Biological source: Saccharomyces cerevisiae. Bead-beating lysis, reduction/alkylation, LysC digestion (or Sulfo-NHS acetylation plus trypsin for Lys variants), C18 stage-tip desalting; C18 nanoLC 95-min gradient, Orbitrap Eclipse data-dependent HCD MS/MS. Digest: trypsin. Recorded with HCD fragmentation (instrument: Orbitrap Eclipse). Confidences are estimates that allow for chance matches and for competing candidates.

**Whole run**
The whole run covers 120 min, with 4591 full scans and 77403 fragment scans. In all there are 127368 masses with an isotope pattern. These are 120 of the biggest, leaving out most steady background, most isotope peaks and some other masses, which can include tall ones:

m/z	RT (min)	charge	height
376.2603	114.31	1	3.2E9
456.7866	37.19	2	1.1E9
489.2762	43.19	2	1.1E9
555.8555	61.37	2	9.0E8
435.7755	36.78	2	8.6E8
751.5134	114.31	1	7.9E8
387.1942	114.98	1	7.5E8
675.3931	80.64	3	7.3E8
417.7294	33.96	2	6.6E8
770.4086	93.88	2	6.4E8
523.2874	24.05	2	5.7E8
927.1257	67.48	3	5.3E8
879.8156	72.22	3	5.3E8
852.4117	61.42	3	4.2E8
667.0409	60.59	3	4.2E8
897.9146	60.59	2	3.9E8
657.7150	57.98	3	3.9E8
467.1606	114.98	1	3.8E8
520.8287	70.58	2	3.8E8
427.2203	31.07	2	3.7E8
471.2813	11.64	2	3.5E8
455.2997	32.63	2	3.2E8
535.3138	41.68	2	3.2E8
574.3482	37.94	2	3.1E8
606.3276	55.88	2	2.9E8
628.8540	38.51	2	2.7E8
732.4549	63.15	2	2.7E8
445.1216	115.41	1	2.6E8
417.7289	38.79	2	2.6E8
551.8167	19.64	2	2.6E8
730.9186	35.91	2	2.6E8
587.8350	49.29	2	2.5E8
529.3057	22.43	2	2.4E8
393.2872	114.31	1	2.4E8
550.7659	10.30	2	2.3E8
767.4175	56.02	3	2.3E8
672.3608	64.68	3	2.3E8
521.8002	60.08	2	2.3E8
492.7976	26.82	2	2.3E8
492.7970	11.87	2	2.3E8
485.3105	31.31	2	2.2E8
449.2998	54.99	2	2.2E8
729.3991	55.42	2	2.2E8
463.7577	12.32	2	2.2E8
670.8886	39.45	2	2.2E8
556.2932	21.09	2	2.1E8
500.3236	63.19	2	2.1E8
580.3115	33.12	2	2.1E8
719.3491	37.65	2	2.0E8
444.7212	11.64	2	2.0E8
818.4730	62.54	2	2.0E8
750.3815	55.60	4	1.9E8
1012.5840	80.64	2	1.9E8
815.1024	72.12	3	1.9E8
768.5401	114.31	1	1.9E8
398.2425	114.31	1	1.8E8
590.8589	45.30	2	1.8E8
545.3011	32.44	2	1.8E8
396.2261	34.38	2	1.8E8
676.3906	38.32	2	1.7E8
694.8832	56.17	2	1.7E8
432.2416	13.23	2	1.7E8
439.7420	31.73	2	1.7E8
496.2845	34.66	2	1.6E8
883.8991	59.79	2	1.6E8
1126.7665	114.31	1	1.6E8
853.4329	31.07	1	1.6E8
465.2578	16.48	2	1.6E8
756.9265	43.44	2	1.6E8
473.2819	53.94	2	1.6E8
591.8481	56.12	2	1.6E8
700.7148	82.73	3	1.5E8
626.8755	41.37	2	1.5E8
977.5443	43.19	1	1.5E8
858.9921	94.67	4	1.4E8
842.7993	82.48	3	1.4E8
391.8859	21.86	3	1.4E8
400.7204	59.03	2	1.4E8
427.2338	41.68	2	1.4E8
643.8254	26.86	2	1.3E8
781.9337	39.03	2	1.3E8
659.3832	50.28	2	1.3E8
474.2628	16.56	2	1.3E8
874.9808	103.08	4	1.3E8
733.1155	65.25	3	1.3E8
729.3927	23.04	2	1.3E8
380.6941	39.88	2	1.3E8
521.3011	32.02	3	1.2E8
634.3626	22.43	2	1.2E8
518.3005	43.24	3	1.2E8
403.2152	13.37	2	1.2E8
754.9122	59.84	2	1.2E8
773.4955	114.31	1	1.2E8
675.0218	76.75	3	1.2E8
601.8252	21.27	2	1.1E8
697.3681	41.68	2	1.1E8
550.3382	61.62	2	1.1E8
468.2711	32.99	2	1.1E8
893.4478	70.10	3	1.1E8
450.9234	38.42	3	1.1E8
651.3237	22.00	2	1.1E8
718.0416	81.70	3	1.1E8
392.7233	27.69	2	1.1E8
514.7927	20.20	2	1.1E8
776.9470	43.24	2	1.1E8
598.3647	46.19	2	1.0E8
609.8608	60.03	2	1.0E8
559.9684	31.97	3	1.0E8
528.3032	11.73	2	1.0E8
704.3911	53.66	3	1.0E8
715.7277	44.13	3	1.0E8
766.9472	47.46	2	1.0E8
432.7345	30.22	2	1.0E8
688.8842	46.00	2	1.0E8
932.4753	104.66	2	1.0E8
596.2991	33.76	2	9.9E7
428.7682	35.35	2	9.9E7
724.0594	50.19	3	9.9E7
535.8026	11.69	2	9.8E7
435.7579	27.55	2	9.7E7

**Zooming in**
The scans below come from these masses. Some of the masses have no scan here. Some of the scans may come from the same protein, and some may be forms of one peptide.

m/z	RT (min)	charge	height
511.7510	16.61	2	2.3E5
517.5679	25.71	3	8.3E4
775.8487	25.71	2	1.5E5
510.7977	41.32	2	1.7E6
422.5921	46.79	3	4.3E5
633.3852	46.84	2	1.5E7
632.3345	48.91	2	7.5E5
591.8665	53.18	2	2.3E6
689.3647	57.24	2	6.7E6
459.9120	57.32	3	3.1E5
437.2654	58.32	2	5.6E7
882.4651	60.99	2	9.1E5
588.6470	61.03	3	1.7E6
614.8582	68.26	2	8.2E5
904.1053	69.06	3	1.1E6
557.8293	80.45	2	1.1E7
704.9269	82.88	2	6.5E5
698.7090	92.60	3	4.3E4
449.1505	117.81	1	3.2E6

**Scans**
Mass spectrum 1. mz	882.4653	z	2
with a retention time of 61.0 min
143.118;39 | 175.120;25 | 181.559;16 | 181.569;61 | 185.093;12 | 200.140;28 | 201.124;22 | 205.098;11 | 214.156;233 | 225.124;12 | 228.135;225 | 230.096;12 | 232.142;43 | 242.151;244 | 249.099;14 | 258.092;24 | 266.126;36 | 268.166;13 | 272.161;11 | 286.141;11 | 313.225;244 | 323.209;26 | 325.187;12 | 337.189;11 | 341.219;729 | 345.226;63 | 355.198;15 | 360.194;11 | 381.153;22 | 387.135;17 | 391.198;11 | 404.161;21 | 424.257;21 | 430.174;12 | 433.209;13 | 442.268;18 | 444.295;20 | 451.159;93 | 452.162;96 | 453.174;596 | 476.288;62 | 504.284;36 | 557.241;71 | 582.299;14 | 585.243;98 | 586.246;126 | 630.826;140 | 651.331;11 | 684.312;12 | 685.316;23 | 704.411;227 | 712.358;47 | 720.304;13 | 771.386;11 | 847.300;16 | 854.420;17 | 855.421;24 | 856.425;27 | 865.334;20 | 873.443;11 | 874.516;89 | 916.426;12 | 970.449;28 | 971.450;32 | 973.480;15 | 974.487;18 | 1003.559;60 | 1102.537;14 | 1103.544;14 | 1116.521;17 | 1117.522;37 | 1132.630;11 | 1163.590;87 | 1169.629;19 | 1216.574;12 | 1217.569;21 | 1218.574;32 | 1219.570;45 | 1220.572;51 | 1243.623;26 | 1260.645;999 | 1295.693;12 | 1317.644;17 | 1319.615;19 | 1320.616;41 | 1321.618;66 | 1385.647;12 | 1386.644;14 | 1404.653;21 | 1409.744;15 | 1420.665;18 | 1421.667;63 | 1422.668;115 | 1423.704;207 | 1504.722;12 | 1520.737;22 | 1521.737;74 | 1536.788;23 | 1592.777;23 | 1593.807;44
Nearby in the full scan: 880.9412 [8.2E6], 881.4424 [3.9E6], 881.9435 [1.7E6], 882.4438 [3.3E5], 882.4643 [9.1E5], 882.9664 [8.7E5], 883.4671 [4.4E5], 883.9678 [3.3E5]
Candidate peptides:
1. K[Acetyl]GIYPC[Carbamidomethyl]EK[Acetyl]PYVLGR: 0.90
Source protein: Probable quinone oxidoreductase (ZTA1, P38230)
Interpreted peaks: 175.120 -> y1 +R; 232.142 -> y2 +G; 345.226 -> y3 +L; 444.295 -> y4 +V; 704.411 -> y6 +PY; 874.516 -> y7 +K[Acetyl]; 1003.559 -> y8 +E; 1163.590 -> y9 +C[Carbamidomethyl]; 582.299 -> y9^2+; 1260.645 -> y10 +P; 630.826 -> y10^2+; 1423.704 -> y11 +Y; 712.358 -> y11^2+; 1536.788 -> y12 +I; 1593.807 -> y13 +G; 228.135 -> b2 +K[Acetyl]G; 341.219 -> b3 +I; 504.284 -> b4 +Y; 1243.623 -> y10-NH3; 323.209 -> b3-H2O; 143.118 -> a1; 200.140 -> a2; 313.225 -> a3; 476.288 -> a4; 230.096 -> PC[Carbamidomethyl]-CO internal; 258.092 -> PC[Carbamidomethyl] internal; 268.166 -> K[Acetyl]P internal; 360.194 -> PYV internal; 387.135 -> PC[Carbamidomethyl]E internal; 557.241 -> PC[Carbamidomethyl]EK[Acetyl] internal

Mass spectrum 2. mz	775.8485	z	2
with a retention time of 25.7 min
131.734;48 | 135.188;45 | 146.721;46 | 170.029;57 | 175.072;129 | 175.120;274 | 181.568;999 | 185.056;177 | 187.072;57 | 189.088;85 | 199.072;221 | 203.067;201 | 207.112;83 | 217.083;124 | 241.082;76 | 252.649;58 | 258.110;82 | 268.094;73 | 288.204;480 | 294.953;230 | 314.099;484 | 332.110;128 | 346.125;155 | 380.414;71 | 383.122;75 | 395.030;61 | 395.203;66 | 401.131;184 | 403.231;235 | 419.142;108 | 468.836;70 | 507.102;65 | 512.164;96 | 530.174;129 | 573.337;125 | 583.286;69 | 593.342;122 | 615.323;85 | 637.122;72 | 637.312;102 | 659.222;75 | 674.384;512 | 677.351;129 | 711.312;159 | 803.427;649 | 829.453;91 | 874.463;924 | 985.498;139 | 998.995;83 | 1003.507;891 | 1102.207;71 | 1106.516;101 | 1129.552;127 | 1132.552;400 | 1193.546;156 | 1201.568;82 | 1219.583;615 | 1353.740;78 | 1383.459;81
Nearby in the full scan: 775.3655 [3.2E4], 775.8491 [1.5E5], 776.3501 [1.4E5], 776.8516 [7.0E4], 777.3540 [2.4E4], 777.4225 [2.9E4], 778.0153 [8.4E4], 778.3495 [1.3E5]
Candidate peptides:
1. DSESEEAETK[Acetyl]DIR: 0.99
Source protein: Mediator of RNA polymerase II transcription subunit 17 (SRB4, P32569)
Interpreted peaks: 175.120 -> y1 +R; 288.204 -> y2 +I; 403.231 -> y3 +D; 573.337 -> y4 +K[Acetyl]; 674.384 -> y5 +T; 803.427 -> y6 +E; 874.463 -> y7 +A; 1003.507 -> y8 +E; 1132.552 -> y9 +E; 1219.583 -> y10 +S; 203.067 -> b2 +DS; 332.110 -> b3 +E; 419.142 -> b4 +S; 985.498 -> y8-H2O; 1201.568 -> y10-H2O; 185.056 -> b2-H2O; 314.099 -> b3-H2O; 401.131 -> b4-H2O; 530.174 -> b5-H2O; 659.222 -> b6-H2O; 175.072 -> a2; 189.088 -> SE-CO internal; 199.072 -> SE-H2O internal; 217.083 -> SE internal; 346.125 -> ESE internal

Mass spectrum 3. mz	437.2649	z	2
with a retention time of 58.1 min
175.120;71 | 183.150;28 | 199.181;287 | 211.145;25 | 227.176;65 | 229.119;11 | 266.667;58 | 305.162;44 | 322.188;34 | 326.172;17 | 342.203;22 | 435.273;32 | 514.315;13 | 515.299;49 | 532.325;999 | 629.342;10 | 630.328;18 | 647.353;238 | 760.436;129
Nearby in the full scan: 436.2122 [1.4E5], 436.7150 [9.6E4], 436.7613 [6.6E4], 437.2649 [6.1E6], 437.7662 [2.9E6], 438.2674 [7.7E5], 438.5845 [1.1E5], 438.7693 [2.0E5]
Candidate peptides: unassigned

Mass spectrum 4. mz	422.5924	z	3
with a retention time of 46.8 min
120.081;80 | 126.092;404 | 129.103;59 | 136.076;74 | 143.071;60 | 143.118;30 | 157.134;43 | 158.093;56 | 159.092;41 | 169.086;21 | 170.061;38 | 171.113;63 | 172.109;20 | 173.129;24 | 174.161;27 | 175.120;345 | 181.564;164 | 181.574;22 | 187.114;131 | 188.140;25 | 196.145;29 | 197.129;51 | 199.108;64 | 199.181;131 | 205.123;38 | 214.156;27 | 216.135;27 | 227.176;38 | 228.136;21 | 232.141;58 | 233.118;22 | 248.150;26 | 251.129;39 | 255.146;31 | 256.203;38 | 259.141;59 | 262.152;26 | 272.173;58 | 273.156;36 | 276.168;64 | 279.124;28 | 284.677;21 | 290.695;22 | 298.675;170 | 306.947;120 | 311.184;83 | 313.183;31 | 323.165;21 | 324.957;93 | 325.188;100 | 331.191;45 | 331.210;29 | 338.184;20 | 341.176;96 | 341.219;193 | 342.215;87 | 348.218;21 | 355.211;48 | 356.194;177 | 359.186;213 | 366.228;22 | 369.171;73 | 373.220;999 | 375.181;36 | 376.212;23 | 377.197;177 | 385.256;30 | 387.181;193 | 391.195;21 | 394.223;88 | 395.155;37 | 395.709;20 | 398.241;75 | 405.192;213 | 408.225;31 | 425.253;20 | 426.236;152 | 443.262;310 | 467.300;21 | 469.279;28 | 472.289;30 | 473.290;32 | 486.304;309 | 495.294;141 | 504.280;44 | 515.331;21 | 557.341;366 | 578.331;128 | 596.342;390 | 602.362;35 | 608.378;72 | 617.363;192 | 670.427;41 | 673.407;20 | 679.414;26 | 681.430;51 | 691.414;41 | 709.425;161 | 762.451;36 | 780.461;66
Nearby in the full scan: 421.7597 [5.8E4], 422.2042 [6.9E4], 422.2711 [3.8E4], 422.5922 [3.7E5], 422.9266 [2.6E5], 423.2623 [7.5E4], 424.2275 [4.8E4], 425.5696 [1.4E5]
Candidate peptides:
1. TPGK[Acetyl]K[Acetyl]IALPTR: 0.85
Source protein: Vacuolar transporter chaperone complex subunit 1 (VTC1, P40046)
Interpreted peaks: 175.120 -> y1 +R; 276.168 -> y2 +T; 373.220 -> y3 +P; 187.114 -> y3^2+; 486.304 -> y4 +L; 557.341 -> y5 +A; 670.427 -> y6 +I; 199.108 -> b2 +TP; 426.236 -> b4 +GK[Acetyl]; 596.342 -> b5 +K[Acetyl]; 298.675 -> b5^2+; 709.425 -> b6 +I; 780.461 -> b7 +A; 158.093 -> y1-NH3; 259.141 -> y2-NH3; 355.211 -> y3-H2O; 356.194 -> y3-NH3; 469.279 -> y4-NH3; 408.225 -> b4-H2O; 578.331 -> b5-H2O; 691.414 -> b6-H2O; 762.451 -> b7-H2O; 171.113 -> a2; 228.136 -> a3; 398.241 -> a4; 681.430 -> a6; 325.188 -> PGK[Acetyl] internal; 341.219 -> K[Acetyl]K[Acetyl] internal; 495.294 -> PGK[Acetyl]K[Acetyl] internal; 608.378 -> PGK[Acetyl]K[Acetyl]I internal; 679.414 -> PGK[Acetyl]K[Acetyl]IA internal; 126.092 -> immonium K(ac)-NH3; 143.118 -> immonium K(ac)

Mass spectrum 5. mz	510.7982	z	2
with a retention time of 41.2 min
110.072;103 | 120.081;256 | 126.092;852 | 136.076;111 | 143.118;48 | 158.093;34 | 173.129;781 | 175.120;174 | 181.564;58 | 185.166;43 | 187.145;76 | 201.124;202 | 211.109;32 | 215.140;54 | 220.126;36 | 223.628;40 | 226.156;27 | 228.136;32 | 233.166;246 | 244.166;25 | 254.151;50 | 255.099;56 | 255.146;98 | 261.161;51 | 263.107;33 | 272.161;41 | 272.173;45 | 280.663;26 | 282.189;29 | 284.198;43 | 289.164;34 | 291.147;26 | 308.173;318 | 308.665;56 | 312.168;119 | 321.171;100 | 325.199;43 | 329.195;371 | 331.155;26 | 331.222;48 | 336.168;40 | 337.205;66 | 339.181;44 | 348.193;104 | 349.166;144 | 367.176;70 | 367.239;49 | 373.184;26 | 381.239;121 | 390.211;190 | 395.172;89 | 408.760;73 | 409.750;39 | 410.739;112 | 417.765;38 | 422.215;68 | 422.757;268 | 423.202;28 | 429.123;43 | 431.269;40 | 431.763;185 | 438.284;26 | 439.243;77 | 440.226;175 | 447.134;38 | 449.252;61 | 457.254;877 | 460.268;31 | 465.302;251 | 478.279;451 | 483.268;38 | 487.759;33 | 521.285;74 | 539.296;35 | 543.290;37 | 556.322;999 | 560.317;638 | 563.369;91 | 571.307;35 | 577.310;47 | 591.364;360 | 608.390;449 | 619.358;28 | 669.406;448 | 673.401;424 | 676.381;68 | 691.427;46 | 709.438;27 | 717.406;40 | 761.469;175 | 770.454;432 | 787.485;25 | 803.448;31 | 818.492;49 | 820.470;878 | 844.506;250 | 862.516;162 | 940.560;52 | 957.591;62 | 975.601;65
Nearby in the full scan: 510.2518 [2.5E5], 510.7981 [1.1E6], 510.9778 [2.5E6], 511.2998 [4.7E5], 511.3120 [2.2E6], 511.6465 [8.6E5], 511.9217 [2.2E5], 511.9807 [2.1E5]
Candidate peptides:
1. SIFIK[Acetyl]TNR: 0.99
Source protein: Proteasome-interacting protein CIC1 (CIC1, P38779)
Interpreted peaks: 175.120 -> y1 +R; 289.164 -> y2 +N; 390.211 -> y3 +T; 560.317 -> y4 +K[Acetyl]; 280.663 -> y4^2+; 673.401 -> y5 +I; 337.205 -> y5^2+; 820.470 -> y6 +F; 410.739 -> y6^2+; 201.124 -> b2 +SI; 348.193 -> b3 +F; 158.093 -> y1-NH3; 373.184 -> y3-NH3; 543.290 -> y4-NH3; 803.448 -> y6-NH3; 173.129 -> a2; 431.269 -> FIK[Acetyl] internal; 120.081 -> immonium F; 126.092 -> immonium K(ac)-NH3; 143.118 -> immonium K(ac)

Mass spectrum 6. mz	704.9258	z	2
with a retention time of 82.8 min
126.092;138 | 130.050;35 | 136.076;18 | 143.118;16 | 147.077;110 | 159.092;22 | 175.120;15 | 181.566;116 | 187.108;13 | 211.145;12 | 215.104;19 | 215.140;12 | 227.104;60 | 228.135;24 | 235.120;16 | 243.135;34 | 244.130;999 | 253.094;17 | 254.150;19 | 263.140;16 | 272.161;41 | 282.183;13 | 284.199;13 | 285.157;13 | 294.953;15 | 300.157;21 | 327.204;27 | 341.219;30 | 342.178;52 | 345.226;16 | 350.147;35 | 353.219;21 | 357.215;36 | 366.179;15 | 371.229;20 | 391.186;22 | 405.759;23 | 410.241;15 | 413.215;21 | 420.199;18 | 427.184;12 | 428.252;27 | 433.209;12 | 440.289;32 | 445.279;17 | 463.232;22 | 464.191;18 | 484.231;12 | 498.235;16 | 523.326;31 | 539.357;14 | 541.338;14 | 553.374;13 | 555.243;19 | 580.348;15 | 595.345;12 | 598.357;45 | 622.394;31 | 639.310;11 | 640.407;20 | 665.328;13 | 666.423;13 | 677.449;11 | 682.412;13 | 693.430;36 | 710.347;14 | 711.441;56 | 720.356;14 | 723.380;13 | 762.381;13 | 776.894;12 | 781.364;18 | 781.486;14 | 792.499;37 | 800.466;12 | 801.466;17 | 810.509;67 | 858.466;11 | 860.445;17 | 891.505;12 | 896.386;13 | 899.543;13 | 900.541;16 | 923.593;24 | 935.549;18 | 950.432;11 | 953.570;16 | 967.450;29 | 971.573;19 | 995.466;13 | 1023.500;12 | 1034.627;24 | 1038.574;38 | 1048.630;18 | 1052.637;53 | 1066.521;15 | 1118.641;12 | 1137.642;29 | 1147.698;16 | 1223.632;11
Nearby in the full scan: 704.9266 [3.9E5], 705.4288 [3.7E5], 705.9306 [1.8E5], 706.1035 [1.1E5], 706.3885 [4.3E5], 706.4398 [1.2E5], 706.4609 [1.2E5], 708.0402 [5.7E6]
Candidate peptides:
1. K[Acetyl]TVGK[Acetyl]LVLEIPQ: 0.90
Source protein: Probable quinone oxidoreductase (ZTA1, P38230)
Interpreted peaks: 147.077 -> y1 +Q; 244.130 -> y2 +P; 357.215 -> y3 +I; 272.161 -> b2 +K[Acetyl]T; 371.229 -> b3 +V; 428.252 -> b4 +G; 598.357 -> b5 +K[Acetyl]; 711.441 -> b6 +L; 810.509 -> b7 +V; 405.759 -> b7^2+; 923.593 -> b8 +L; 1052.637 -> b9 +E; 130.050 -> y1-NH3; 227.104 -> y2-NH3; 254.150 -> b2-H2O; 353.219 -> b3-H2O; 410.241 -> b4-H2O; 580.348 -> b5-H2O; 693.430 -> b6-H2O; 792.499 -> b7-H2O; 1034.627 -> b9-H2O; 143.118 -> a1; 211.145 -> IP internal; 215.140 -> LE-CO internal; 228.135 -> GK[Acetyl] internal; 243.135 -> LE internal; 284.199 -> K[Acetyl]L internal; 327.204 -> VGK[Acetyl] internal; 341.219 -> GK[Acetyl]L internal; 440.289 -> VGK[Acetyl]L internal; 126.092 -> immonium K(ac)-NH3

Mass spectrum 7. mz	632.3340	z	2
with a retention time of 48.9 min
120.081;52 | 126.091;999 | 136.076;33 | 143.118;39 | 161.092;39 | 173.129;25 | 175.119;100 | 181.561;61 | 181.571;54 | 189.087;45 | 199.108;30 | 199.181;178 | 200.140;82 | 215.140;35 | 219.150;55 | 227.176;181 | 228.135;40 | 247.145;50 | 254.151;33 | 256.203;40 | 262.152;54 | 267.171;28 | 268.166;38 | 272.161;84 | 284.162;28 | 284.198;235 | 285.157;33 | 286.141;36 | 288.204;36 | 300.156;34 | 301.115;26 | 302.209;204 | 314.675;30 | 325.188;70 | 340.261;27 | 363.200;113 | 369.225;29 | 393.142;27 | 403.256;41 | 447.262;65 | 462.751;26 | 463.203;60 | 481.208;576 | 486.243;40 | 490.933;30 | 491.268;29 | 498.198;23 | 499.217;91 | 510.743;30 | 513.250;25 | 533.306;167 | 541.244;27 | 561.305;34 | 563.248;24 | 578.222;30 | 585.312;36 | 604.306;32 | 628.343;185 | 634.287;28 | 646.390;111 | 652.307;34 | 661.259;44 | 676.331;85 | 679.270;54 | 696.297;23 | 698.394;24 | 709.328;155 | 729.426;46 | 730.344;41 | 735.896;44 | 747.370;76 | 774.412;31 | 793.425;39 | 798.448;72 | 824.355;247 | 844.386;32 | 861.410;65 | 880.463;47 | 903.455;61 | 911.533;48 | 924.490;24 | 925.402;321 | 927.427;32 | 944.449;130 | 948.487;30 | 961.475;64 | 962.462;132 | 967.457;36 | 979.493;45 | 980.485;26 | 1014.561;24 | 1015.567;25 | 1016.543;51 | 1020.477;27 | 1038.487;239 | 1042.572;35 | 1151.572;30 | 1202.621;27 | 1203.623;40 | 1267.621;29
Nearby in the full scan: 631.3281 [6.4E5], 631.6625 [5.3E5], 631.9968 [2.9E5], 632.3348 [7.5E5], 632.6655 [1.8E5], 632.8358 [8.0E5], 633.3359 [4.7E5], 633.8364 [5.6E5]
Candidate peptides:
1. LK[Acetyl]YNDANTK[Acetyl]L: 0.85
Source protein: Vacuolar transporter chaperone complex subunit 1 (VTC1, P40046)
Interpreted peaks: 302.209 -> y2 +K[Acetyl]L; 403.256 -> y3 +T; 284.198 -> b2 +LK[Acetyl]; 447.262 -> b3 +Y; 561.305 -> b4 +N; 676.331 -> b5 +D; 747.370 -> b6 +A; 861.410 -> b7 +N; 962.462 -> b8 +T; 267.171 -> b2-NH3; 730.344 -> b6-NH3; 844.386 -> b7-NH3; 944.449 -> b8-H2O; 256.203 -> a2; 533.306 -> a4; 126.091 -> immonium K(ac)-NH3; 136.076 -> immonium Y; 143.118 -> immonium K(ac)

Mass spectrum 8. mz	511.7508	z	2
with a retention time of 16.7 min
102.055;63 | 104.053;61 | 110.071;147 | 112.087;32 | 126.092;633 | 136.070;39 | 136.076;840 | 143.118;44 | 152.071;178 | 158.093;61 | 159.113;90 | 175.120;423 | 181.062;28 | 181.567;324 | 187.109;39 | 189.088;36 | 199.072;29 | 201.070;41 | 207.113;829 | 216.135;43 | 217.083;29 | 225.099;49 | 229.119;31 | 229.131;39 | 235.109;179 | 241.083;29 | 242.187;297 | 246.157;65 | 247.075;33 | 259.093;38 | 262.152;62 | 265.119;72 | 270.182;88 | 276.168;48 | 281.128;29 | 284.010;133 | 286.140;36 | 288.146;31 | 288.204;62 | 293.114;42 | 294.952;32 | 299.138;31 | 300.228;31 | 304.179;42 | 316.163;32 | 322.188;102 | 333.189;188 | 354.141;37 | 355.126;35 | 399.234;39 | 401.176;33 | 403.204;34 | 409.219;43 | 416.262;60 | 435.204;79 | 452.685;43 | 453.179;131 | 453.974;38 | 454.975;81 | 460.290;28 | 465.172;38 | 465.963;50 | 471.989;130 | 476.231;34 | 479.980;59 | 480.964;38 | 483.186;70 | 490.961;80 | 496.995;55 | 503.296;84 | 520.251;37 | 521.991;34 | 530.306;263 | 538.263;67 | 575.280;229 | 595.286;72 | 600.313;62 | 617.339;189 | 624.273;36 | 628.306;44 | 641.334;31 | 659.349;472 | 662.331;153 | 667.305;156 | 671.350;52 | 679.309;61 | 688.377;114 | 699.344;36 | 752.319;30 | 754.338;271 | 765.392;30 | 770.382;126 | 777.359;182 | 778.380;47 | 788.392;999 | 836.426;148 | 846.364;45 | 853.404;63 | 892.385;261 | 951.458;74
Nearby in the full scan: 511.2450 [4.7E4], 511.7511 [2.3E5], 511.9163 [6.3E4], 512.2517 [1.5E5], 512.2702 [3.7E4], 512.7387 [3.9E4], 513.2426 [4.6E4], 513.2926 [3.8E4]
Candidate peptides:
1. AYEENQLR: 0.99
Source protein: Transcriptional protein SWT1 (SWT1, Q12104)
Interpreted peaks: 175.120 -> y1 +R; 288.204 -> y2 +L; 416.262 -> y3 +Q; 530.306 -> y4 +N; 659.349 -> y5 +E; 788.392 -> y6 +E; 951.458 -> y7 +Y; 476.231 -> y7^2+; 235.109 -> b2 +AY; 158.093 -> y1-NH3; 399.234 -> y3-NH3; 641.334 -> y5-H2O; 770.382 -> y6-H2O; 207.113 -> a2; 102.055 -> immonium E; 112.087 -> immonium R-NH3; 136.076 -> immonium Y

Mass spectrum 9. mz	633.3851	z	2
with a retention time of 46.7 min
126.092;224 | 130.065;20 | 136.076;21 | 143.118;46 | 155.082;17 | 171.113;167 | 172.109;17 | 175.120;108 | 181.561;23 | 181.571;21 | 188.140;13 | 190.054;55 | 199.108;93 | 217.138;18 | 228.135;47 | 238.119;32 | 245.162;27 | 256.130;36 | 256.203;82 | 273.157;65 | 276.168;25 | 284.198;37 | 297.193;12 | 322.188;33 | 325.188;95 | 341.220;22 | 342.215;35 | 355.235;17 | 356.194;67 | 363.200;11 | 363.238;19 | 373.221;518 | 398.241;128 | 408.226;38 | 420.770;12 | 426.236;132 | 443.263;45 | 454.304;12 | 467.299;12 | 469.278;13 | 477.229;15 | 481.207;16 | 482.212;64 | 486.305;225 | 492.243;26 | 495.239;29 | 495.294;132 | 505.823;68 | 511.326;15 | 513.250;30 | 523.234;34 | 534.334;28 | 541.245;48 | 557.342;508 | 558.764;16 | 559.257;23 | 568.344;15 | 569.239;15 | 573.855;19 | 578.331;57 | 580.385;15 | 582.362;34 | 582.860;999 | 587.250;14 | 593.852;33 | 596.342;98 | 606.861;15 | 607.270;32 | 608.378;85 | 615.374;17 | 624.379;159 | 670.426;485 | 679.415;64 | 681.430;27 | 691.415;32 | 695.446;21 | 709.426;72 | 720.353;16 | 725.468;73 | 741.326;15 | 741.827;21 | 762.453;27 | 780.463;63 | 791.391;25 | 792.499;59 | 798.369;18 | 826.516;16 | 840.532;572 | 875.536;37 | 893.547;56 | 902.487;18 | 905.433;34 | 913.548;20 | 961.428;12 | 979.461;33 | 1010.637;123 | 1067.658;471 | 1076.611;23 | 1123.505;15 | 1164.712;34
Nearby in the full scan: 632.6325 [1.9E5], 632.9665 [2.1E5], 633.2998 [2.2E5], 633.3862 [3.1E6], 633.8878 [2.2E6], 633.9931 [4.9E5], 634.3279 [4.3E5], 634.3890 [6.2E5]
Same neutral mass as scan 4, at another charge and at about the same time. Shared peaks include scan 4's b6, b7, y1, y2, y3, y4, y5 and y6.
Candidate peptides:
1. TPGK[Acetyl]K[Acetyl]IALPTR: 0.90
Source protein: Vacuolar transporter chaperone complex subunit 1 (VTC1, P40046)
Interpreted peaks: 175.120 -> y1 +R; 276.168 -> y2 +T; 373.221 -> y3 +P; 486.305 -> y4 +L; 557.342 -> y5 +A; 670.426 -> y6 +I; 840.532 -> y7 +K[Acetyl]; 420.770 -> y7^2+; 1010.637 -> y8 +K[Acetyl]; 505.823 -> y8^2+; 1067.658 -> y9 +G; 534.334 -> y9^2+; 1164.712 -> y10 +P; 582.860 -> y10^2+; 199.108 -> b2 +TP; 256.130 -> b3 +G; 426.236 -> b4 +K[Acetyl]; 596.342 -> b5 +K[Acetyl]; 709.426 -> b6 +I; 780.463 -> b7 +A; 893.547 -> b8 +L; 356.194 -> y3-NH3; 469.278 -> y4-NH3; 573.855 -> y10-H2O^2+; 238.119 -> b3-H2O; 408.226 -> b4-H2O; 578.331 -> b5-H2O; 691.415 -> b6-H2O; 762.453 -> b7-H2O; 875.536 -> b8-H2O; 171.113 -> a2; 228.135 -> a3; 398.241 -> a4; 568.344 -> a5; 681.430 -> a6; 624.379 -> precursor-H2O^2+; 155.082 -> PG internal; 256.203 -> K[Acetyl]I-CO internal; 284.198 -> K[Acetyl]I internal; 325.188 -> PGK[Acetyl] internal; 341.220 -> K[Acetyl]K[Acetyl] internal; 355.235 -> K[Acetyl]IA internal; 454.304 -> K[Acetyl]K[Acetyl]I internal; 495.294 -> PGK[Acetyl]K[Acetyl] internal; 511.326 -> GK[Acetyl]K[Acetyl]I internal; 608.378 -> PGK[Acetyl]K[Acetyl]I internal; 679.415 -> PGK[Acetyl]K[Acetyl]IA internal; 126.092 -> immonium K(ac)-NH3; 143.118 -> immonium K(ac)

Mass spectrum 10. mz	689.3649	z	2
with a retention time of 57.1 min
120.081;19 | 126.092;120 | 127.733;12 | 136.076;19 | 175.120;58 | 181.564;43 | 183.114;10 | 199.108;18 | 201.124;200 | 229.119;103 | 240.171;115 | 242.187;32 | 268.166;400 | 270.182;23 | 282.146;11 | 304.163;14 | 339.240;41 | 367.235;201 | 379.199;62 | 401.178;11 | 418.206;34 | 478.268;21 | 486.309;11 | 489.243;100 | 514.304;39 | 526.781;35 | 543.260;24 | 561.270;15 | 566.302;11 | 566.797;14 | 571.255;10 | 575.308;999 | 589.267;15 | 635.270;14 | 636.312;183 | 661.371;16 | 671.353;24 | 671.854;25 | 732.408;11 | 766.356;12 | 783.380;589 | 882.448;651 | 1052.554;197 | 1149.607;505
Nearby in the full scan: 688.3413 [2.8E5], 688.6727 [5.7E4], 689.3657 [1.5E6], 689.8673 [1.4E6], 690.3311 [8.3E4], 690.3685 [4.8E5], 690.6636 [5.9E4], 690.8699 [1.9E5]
Candidate peptides:
1. VEPK[Acetyl]VFFANER: 0.99
Source protein: Vacuolar transporter chaperone complex subunit 1 (VTC1, P40046)
Interpreted peaks: 175.120 -> y1 +R; 304.163 -> y2 +E; 418.206 -> y3 +N; 489.243 -> y4 +A; 636.312 -> y5 +F; 783.380 -> y6 +F; 882.448 -> y7 +V; 1052.554 -> y8 +K[Acetyl]; 526.781 -> y8^2+; 1149.607 -> y9 +P; 575.308 -> y9^2+; 229.119 -> b2 +VE; 401.178 -> y3-NH3; 766.356 -> y6-NH3; 566.302 -> y9-H2O^2+; 566.797 -> y9-NH3^2+; 478.268 -> b4-H2O; 201.124 -> a2; 240.171 -> PK[Acetyl]-CO internal; 242.187 -> K[Acetyl]V-CO internal; 268.166 -> PK[Acetyl] internal; 270.182 -> K[Acetyl]V internal; 367.235 -> PK[Acetyl]V internal; 514.304 -> PK[Acetyl]VF internal; 661.371 -> PK[Acetyl]VFF internal; 732.408 -> PK[Acetyl]VFFA internal; 120.081 -> immonium F; 126.092 -> immonium K(ac)-NH3

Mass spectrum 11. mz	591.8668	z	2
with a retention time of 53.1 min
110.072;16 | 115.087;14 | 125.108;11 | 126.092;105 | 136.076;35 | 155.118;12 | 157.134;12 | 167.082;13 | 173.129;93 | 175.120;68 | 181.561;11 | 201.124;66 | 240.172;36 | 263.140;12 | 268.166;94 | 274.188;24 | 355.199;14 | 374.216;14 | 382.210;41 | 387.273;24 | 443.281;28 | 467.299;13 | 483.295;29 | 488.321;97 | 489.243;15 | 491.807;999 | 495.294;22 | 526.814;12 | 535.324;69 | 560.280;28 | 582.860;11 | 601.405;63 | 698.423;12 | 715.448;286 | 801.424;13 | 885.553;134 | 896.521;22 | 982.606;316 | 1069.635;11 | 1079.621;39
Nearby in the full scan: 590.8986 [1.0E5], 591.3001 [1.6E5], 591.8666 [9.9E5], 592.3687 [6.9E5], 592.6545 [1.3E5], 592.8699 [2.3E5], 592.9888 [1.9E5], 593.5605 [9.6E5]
Candidate peptides:
1. LSPK[Acetyl]NITLVR: 0.99
Source protein: Probable quinone oxidoreductase (ZTA1, P38230)
Interpreted peaks: 175.120 -> y1 +R; 274.188 -> y2 +V; 387.273 -> y3 +L; 488.321 -> y4 +T; 601.405 -> y5 +I; 715.448 -> y6 +N; 885.553 -> y7 +K[Acetyl]; 443.281 -> y7^2+; 982.606 -> y8 +P; 491.807 -> y8^2+; 1069.635 -> y9 +S; 535.324 -> y9^2+; 201.124 -> b2 +LS; 698.423 -> y6-NH3; 483.295 -> y8-NH3^2+; 526.814 -> y9-NH3^2+; 173.129 -> a2; 582.860 -> precursor-H2O^2+; 240.172 -> PK[Acetyl]-CO internal; 268.166 -> PK[Acetyl] internal; 355.199 -> SPK[Acetyl] internal; 382.210 -> PK[Acetyl]N internal; 495.294 -> PK[Acetyl]NI internal; 126.092 -> immonium K(ac)-NH3

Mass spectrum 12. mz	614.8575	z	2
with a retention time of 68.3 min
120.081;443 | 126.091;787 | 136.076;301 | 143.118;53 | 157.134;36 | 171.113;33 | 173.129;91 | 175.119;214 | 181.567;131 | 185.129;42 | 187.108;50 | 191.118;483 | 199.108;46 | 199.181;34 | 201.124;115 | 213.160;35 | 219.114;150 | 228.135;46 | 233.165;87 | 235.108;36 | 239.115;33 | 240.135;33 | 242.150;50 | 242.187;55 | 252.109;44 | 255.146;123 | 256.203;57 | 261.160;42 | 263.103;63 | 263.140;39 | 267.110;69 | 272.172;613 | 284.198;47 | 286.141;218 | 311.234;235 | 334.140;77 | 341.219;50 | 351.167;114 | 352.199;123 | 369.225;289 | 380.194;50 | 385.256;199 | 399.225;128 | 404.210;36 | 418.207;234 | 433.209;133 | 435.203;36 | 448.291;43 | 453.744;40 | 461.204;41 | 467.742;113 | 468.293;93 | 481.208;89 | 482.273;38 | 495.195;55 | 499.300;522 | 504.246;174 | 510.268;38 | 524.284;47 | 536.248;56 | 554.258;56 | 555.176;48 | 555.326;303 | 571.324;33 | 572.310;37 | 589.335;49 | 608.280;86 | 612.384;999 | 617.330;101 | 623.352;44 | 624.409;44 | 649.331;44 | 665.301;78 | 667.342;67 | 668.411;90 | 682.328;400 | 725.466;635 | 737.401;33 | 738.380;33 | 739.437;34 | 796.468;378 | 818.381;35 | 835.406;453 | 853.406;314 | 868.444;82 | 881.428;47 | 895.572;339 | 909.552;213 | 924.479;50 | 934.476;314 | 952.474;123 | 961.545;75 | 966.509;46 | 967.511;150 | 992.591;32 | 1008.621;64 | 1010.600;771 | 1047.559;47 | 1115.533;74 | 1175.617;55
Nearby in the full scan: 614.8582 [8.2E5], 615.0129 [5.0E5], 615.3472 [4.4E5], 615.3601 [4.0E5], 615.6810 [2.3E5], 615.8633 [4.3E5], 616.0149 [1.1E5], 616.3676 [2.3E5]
Candidate peptides:
1. AFDK[Acetyl]LLNIPR: 0.99
Source protein: Mediator of RNA polymerase II transcription subunit 17 (SRB4, P32569)
Interpreted peaks: 175.119 -> y1 +R; 272.172 -> y2 +P; 385.256 -> y3 +I; 499.300 -> y4 +N; 612.384 -> y5 +L; 725.466 -> y6 +L; 895.572 -> y7 +K[Acetyl]; 448.291 -> y7^2+; 1010.600 -> y8 +D; 219.114 -> b2 +AF; 334.140 -> b3 +D; 504.246 -> b4 +K[Acetyl]; 617.330 -> b5 +L; 255.146 -> y2-NH3; 482.273 -> y4-NH3; 992.591 -> y8-H2O; 191.118 -> a2; 589.335 -> a5; 228.135 -> LN internal; 235.108 -> FD-CO internal; 256.203 -> K[Acetyl]L-CO internal; 263.103 -> FD internal; 284.198 -> K[Acetyl]L internal; 286.141 -> DK[Acetyl] internal; 341.219 -> LLN internal; 399.225 -> DK[Acetyl]L internal; 433.209 -> FDK[Acetyl] internal; 120.081 -> immonium F; 126.091 -> immonium K(ac)-NH3; 143.118 -> immonium K(ac)

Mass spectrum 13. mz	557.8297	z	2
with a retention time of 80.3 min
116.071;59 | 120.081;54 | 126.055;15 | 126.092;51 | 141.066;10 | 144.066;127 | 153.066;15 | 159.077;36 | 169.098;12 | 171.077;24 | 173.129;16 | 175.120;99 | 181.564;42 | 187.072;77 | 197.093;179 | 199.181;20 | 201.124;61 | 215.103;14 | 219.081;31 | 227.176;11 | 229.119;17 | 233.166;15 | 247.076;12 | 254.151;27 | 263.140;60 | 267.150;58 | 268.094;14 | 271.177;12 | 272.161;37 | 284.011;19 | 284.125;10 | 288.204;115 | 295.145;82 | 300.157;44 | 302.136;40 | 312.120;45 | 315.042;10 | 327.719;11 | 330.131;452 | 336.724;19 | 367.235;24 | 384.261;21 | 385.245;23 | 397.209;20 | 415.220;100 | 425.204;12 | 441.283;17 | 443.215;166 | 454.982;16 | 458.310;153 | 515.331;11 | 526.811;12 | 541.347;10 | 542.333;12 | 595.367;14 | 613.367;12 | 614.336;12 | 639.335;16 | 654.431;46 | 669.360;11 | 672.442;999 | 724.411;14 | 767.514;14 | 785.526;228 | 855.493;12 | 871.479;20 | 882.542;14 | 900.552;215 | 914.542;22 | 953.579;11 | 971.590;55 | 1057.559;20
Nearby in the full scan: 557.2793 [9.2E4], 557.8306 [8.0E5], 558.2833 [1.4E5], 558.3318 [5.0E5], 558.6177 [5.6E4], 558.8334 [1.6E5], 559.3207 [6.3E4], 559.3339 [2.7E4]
Candidate peptides: no reliable match

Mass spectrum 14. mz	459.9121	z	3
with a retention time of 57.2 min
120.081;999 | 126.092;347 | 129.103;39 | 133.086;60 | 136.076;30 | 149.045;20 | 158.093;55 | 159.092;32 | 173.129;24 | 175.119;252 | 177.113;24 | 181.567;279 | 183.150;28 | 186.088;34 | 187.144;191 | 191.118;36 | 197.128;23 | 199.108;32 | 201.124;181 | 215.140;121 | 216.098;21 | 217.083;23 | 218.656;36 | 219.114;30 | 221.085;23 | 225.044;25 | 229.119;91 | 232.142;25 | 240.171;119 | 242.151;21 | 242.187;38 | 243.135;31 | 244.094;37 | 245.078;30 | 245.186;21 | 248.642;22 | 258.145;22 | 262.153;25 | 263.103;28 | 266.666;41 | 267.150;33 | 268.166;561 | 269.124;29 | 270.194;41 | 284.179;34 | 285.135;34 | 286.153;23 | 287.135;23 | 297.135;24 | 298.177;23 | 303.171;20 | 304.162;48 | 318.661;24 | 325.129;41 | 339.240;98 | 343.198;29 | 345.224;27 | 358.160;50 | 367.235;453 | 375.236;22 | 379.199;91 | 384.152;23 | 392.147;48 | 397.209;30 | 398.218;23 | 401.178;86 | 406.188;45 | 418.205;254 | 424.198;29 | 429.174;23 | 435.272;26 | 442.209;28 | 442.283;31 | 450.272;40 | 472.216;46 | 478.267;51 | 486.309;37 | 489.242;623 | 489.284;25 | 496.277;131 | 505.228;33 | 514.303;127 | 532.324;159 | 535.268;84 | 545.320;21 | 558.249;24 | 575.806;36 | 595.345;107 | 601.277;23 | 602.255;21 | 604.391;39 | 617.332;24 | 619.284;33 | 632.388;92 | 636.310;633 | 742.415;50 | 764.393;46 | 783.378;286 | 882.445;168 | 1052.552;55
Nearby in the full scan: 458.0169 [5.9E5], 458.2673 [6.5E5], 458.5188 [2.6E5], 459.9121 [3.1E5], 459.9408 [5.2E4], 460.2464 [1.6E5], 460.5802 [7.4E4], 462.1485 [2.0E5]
The same neutral mass as scan 10, at another charge and at about the same time. The peaks in common include that scan's y1, y2, y3, y4, y5, y6, y7 and y8.
Candidate peptides:
1. VEPK[Acetyl]VFFANER: 0.99
Source protein: Vacuolar transporter chaperone complex subunit 1 (VTC1, P40046)
Interpreted peaks: 175.119 -> y1 +R; 304.162 -> y2 +E; 418.205 -> y3 +N; 489.242 -> y4 +A; 636.310 -> y5 +F; 318.661 -> y5^2+; 783.378 -> y6 +F; 882.445 -> y7 +V; 1052.552 -> y8 +K[Acetyl]; 229.119 -> b2 +VE; 496.277 -> b4 +PK[Acetyl]; 248.642 -> b4^2+; 595.345 -> b5 +V; 298.177 -> b5^2+; 742.415 -> b6 +F; 158.093 -> y1-NH3; 286.153 -> y2-H2O; 287.135 -> y2-NH3; 401.178 -> y3-NH3; 472.216 -> y4-NH3; 619.284 -> y5-NH3; 478.267 -> b4-H2O; 201.124 -> a2; 186.088 -> AN internal; 191.118 -> FA-CO internal; 216.098 -> NE-CO internal; 219.114 -> FA internal; 240.171 -> PK[Acetyl]-CO internal; 244.094 -> NE internal; 268.166 -> PK[Acetyl] internal; 367.235 -> PK[Acetyl]V internal; 379.199 -> EPK[Acetyl]-H2O internal; 397.209 -> EPK[Acetyl] internal; 514.303 -> PK[Acetyl]VF internal; 120.081 -> immonium F; 126.092 -> immonium K(ac)-NH3

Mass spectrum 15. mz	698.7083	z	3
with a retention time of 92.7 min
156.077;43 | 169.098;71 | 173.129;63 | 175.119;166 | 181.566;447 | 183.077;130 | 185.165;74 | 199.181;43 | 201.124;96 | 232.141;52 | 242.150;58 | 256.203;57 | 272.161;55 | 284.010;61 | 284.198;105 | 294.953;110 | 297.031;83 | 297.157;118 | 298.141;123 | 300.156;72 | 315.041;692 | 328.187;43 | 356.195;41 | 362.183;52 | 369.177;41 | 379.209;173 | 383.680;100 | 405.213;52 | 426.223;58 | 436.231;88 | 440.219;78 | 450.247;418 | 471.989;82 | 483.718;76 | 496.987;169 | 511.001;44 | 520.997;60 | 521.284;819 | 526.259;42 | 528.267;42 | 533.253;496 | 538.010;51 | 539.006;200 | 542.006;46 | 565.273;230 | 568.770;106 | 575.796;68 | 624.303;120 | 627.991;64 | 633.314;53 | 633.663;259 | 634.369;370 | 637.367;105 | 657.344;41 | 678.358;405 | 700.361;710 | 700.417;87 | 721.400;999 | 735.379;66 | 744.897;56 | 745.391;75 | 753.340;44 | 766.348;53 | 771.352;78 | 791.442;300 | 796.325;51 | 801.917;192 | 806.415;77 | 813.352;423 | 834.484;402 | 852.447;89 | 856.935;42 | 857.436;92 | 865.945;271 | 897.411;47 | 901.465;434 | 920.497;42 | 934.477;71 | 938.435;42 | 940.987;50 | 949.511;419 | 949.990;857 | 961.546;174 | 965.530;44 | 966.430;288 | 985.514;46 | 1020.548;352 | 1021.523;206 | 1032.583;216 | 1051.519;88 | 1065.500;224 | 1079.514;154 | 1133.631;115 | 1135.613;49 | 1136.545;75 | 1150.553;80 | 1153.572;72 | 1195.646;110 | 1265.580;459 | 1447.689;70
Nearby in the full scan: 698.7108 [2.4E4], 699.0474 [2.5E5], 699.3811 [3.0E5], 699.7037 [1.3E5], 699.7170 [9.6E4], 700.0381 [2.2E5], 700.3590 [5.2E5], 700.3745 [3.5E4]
Candidate peptides: unknown

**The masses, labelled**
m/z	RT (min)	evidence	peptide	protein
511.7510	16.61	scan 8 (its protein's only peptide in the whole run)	AYEENQLR	SWT1 (rests on one peptide)
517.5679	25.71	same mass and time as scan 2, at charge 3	DSESEEAETK[Acetyl]DIR	SRB4
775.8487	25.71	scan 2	DSESEEAETK[Acetyl]DIR	SRB4
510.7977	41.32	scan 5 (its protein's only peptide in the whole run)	SIFIK[Acetyl]TNR	CIC1 (rests on one peptide)
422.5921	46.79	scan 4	TPGK[Acetyl]K[Acetyl]IALPTR	VTC1
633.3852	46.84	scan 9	TPGK[Acetyl]K[Acetyl]IALPTR	VTC1
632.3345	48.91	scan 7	LK[Acetyl]YNDANTK[Acetyl]L	VTC1
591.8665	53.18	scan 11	LSPK[Acetyl]NITLVR	ZTA1
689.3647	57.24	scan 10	VEPK[Acetyl]VFFANER	VTC1
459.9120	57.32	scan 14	VEPK[Acetyl]VFFANER	VTC1
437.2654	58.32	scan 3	unassigned	-
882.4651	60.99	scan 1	K[Acetyl]GIYPC[Carbamidomethyl]EK[Acetyl]PYVLGR	ZTA1
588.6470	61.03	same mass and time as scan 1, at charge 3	K[Acetyl]GIYPC[Carbamidomethyl]EK[Acetyl]PYVLGR	ZTA1
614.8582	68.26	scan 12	AFDK[Acetyl]LLNIPR	SRB4
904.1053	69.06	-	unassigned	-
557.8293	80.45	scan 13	unassigned	-
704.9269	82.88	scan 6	K[Acetyl]TVGK[Acetyl]LVLEIPQ	ZTA1
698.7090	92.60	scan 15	unassigned	-
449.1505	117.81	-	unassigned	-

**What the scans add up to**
- Scans 1, 6 and 11: 3 peptides of Probable quinone oxidoreductase (ZTA1, P38230). These scans cover residues 56-69, 261-270 and 323-334 of its 334 residues.
- Scans 2 and 12: 2 peptides of Mediator of RNA polymerase II transcription subunit 17 (SRB4, P32569). These scans cover residues 414-426 and 605-614 of its 687 residues.
- Scans 4, 7, 9, 10 and 14: 3 peptides of Vacuolar transporter chaperone complex subunit 1 (VTC1, P40046). These scans cover residues 10-31 and 120-129 of its 129 residues.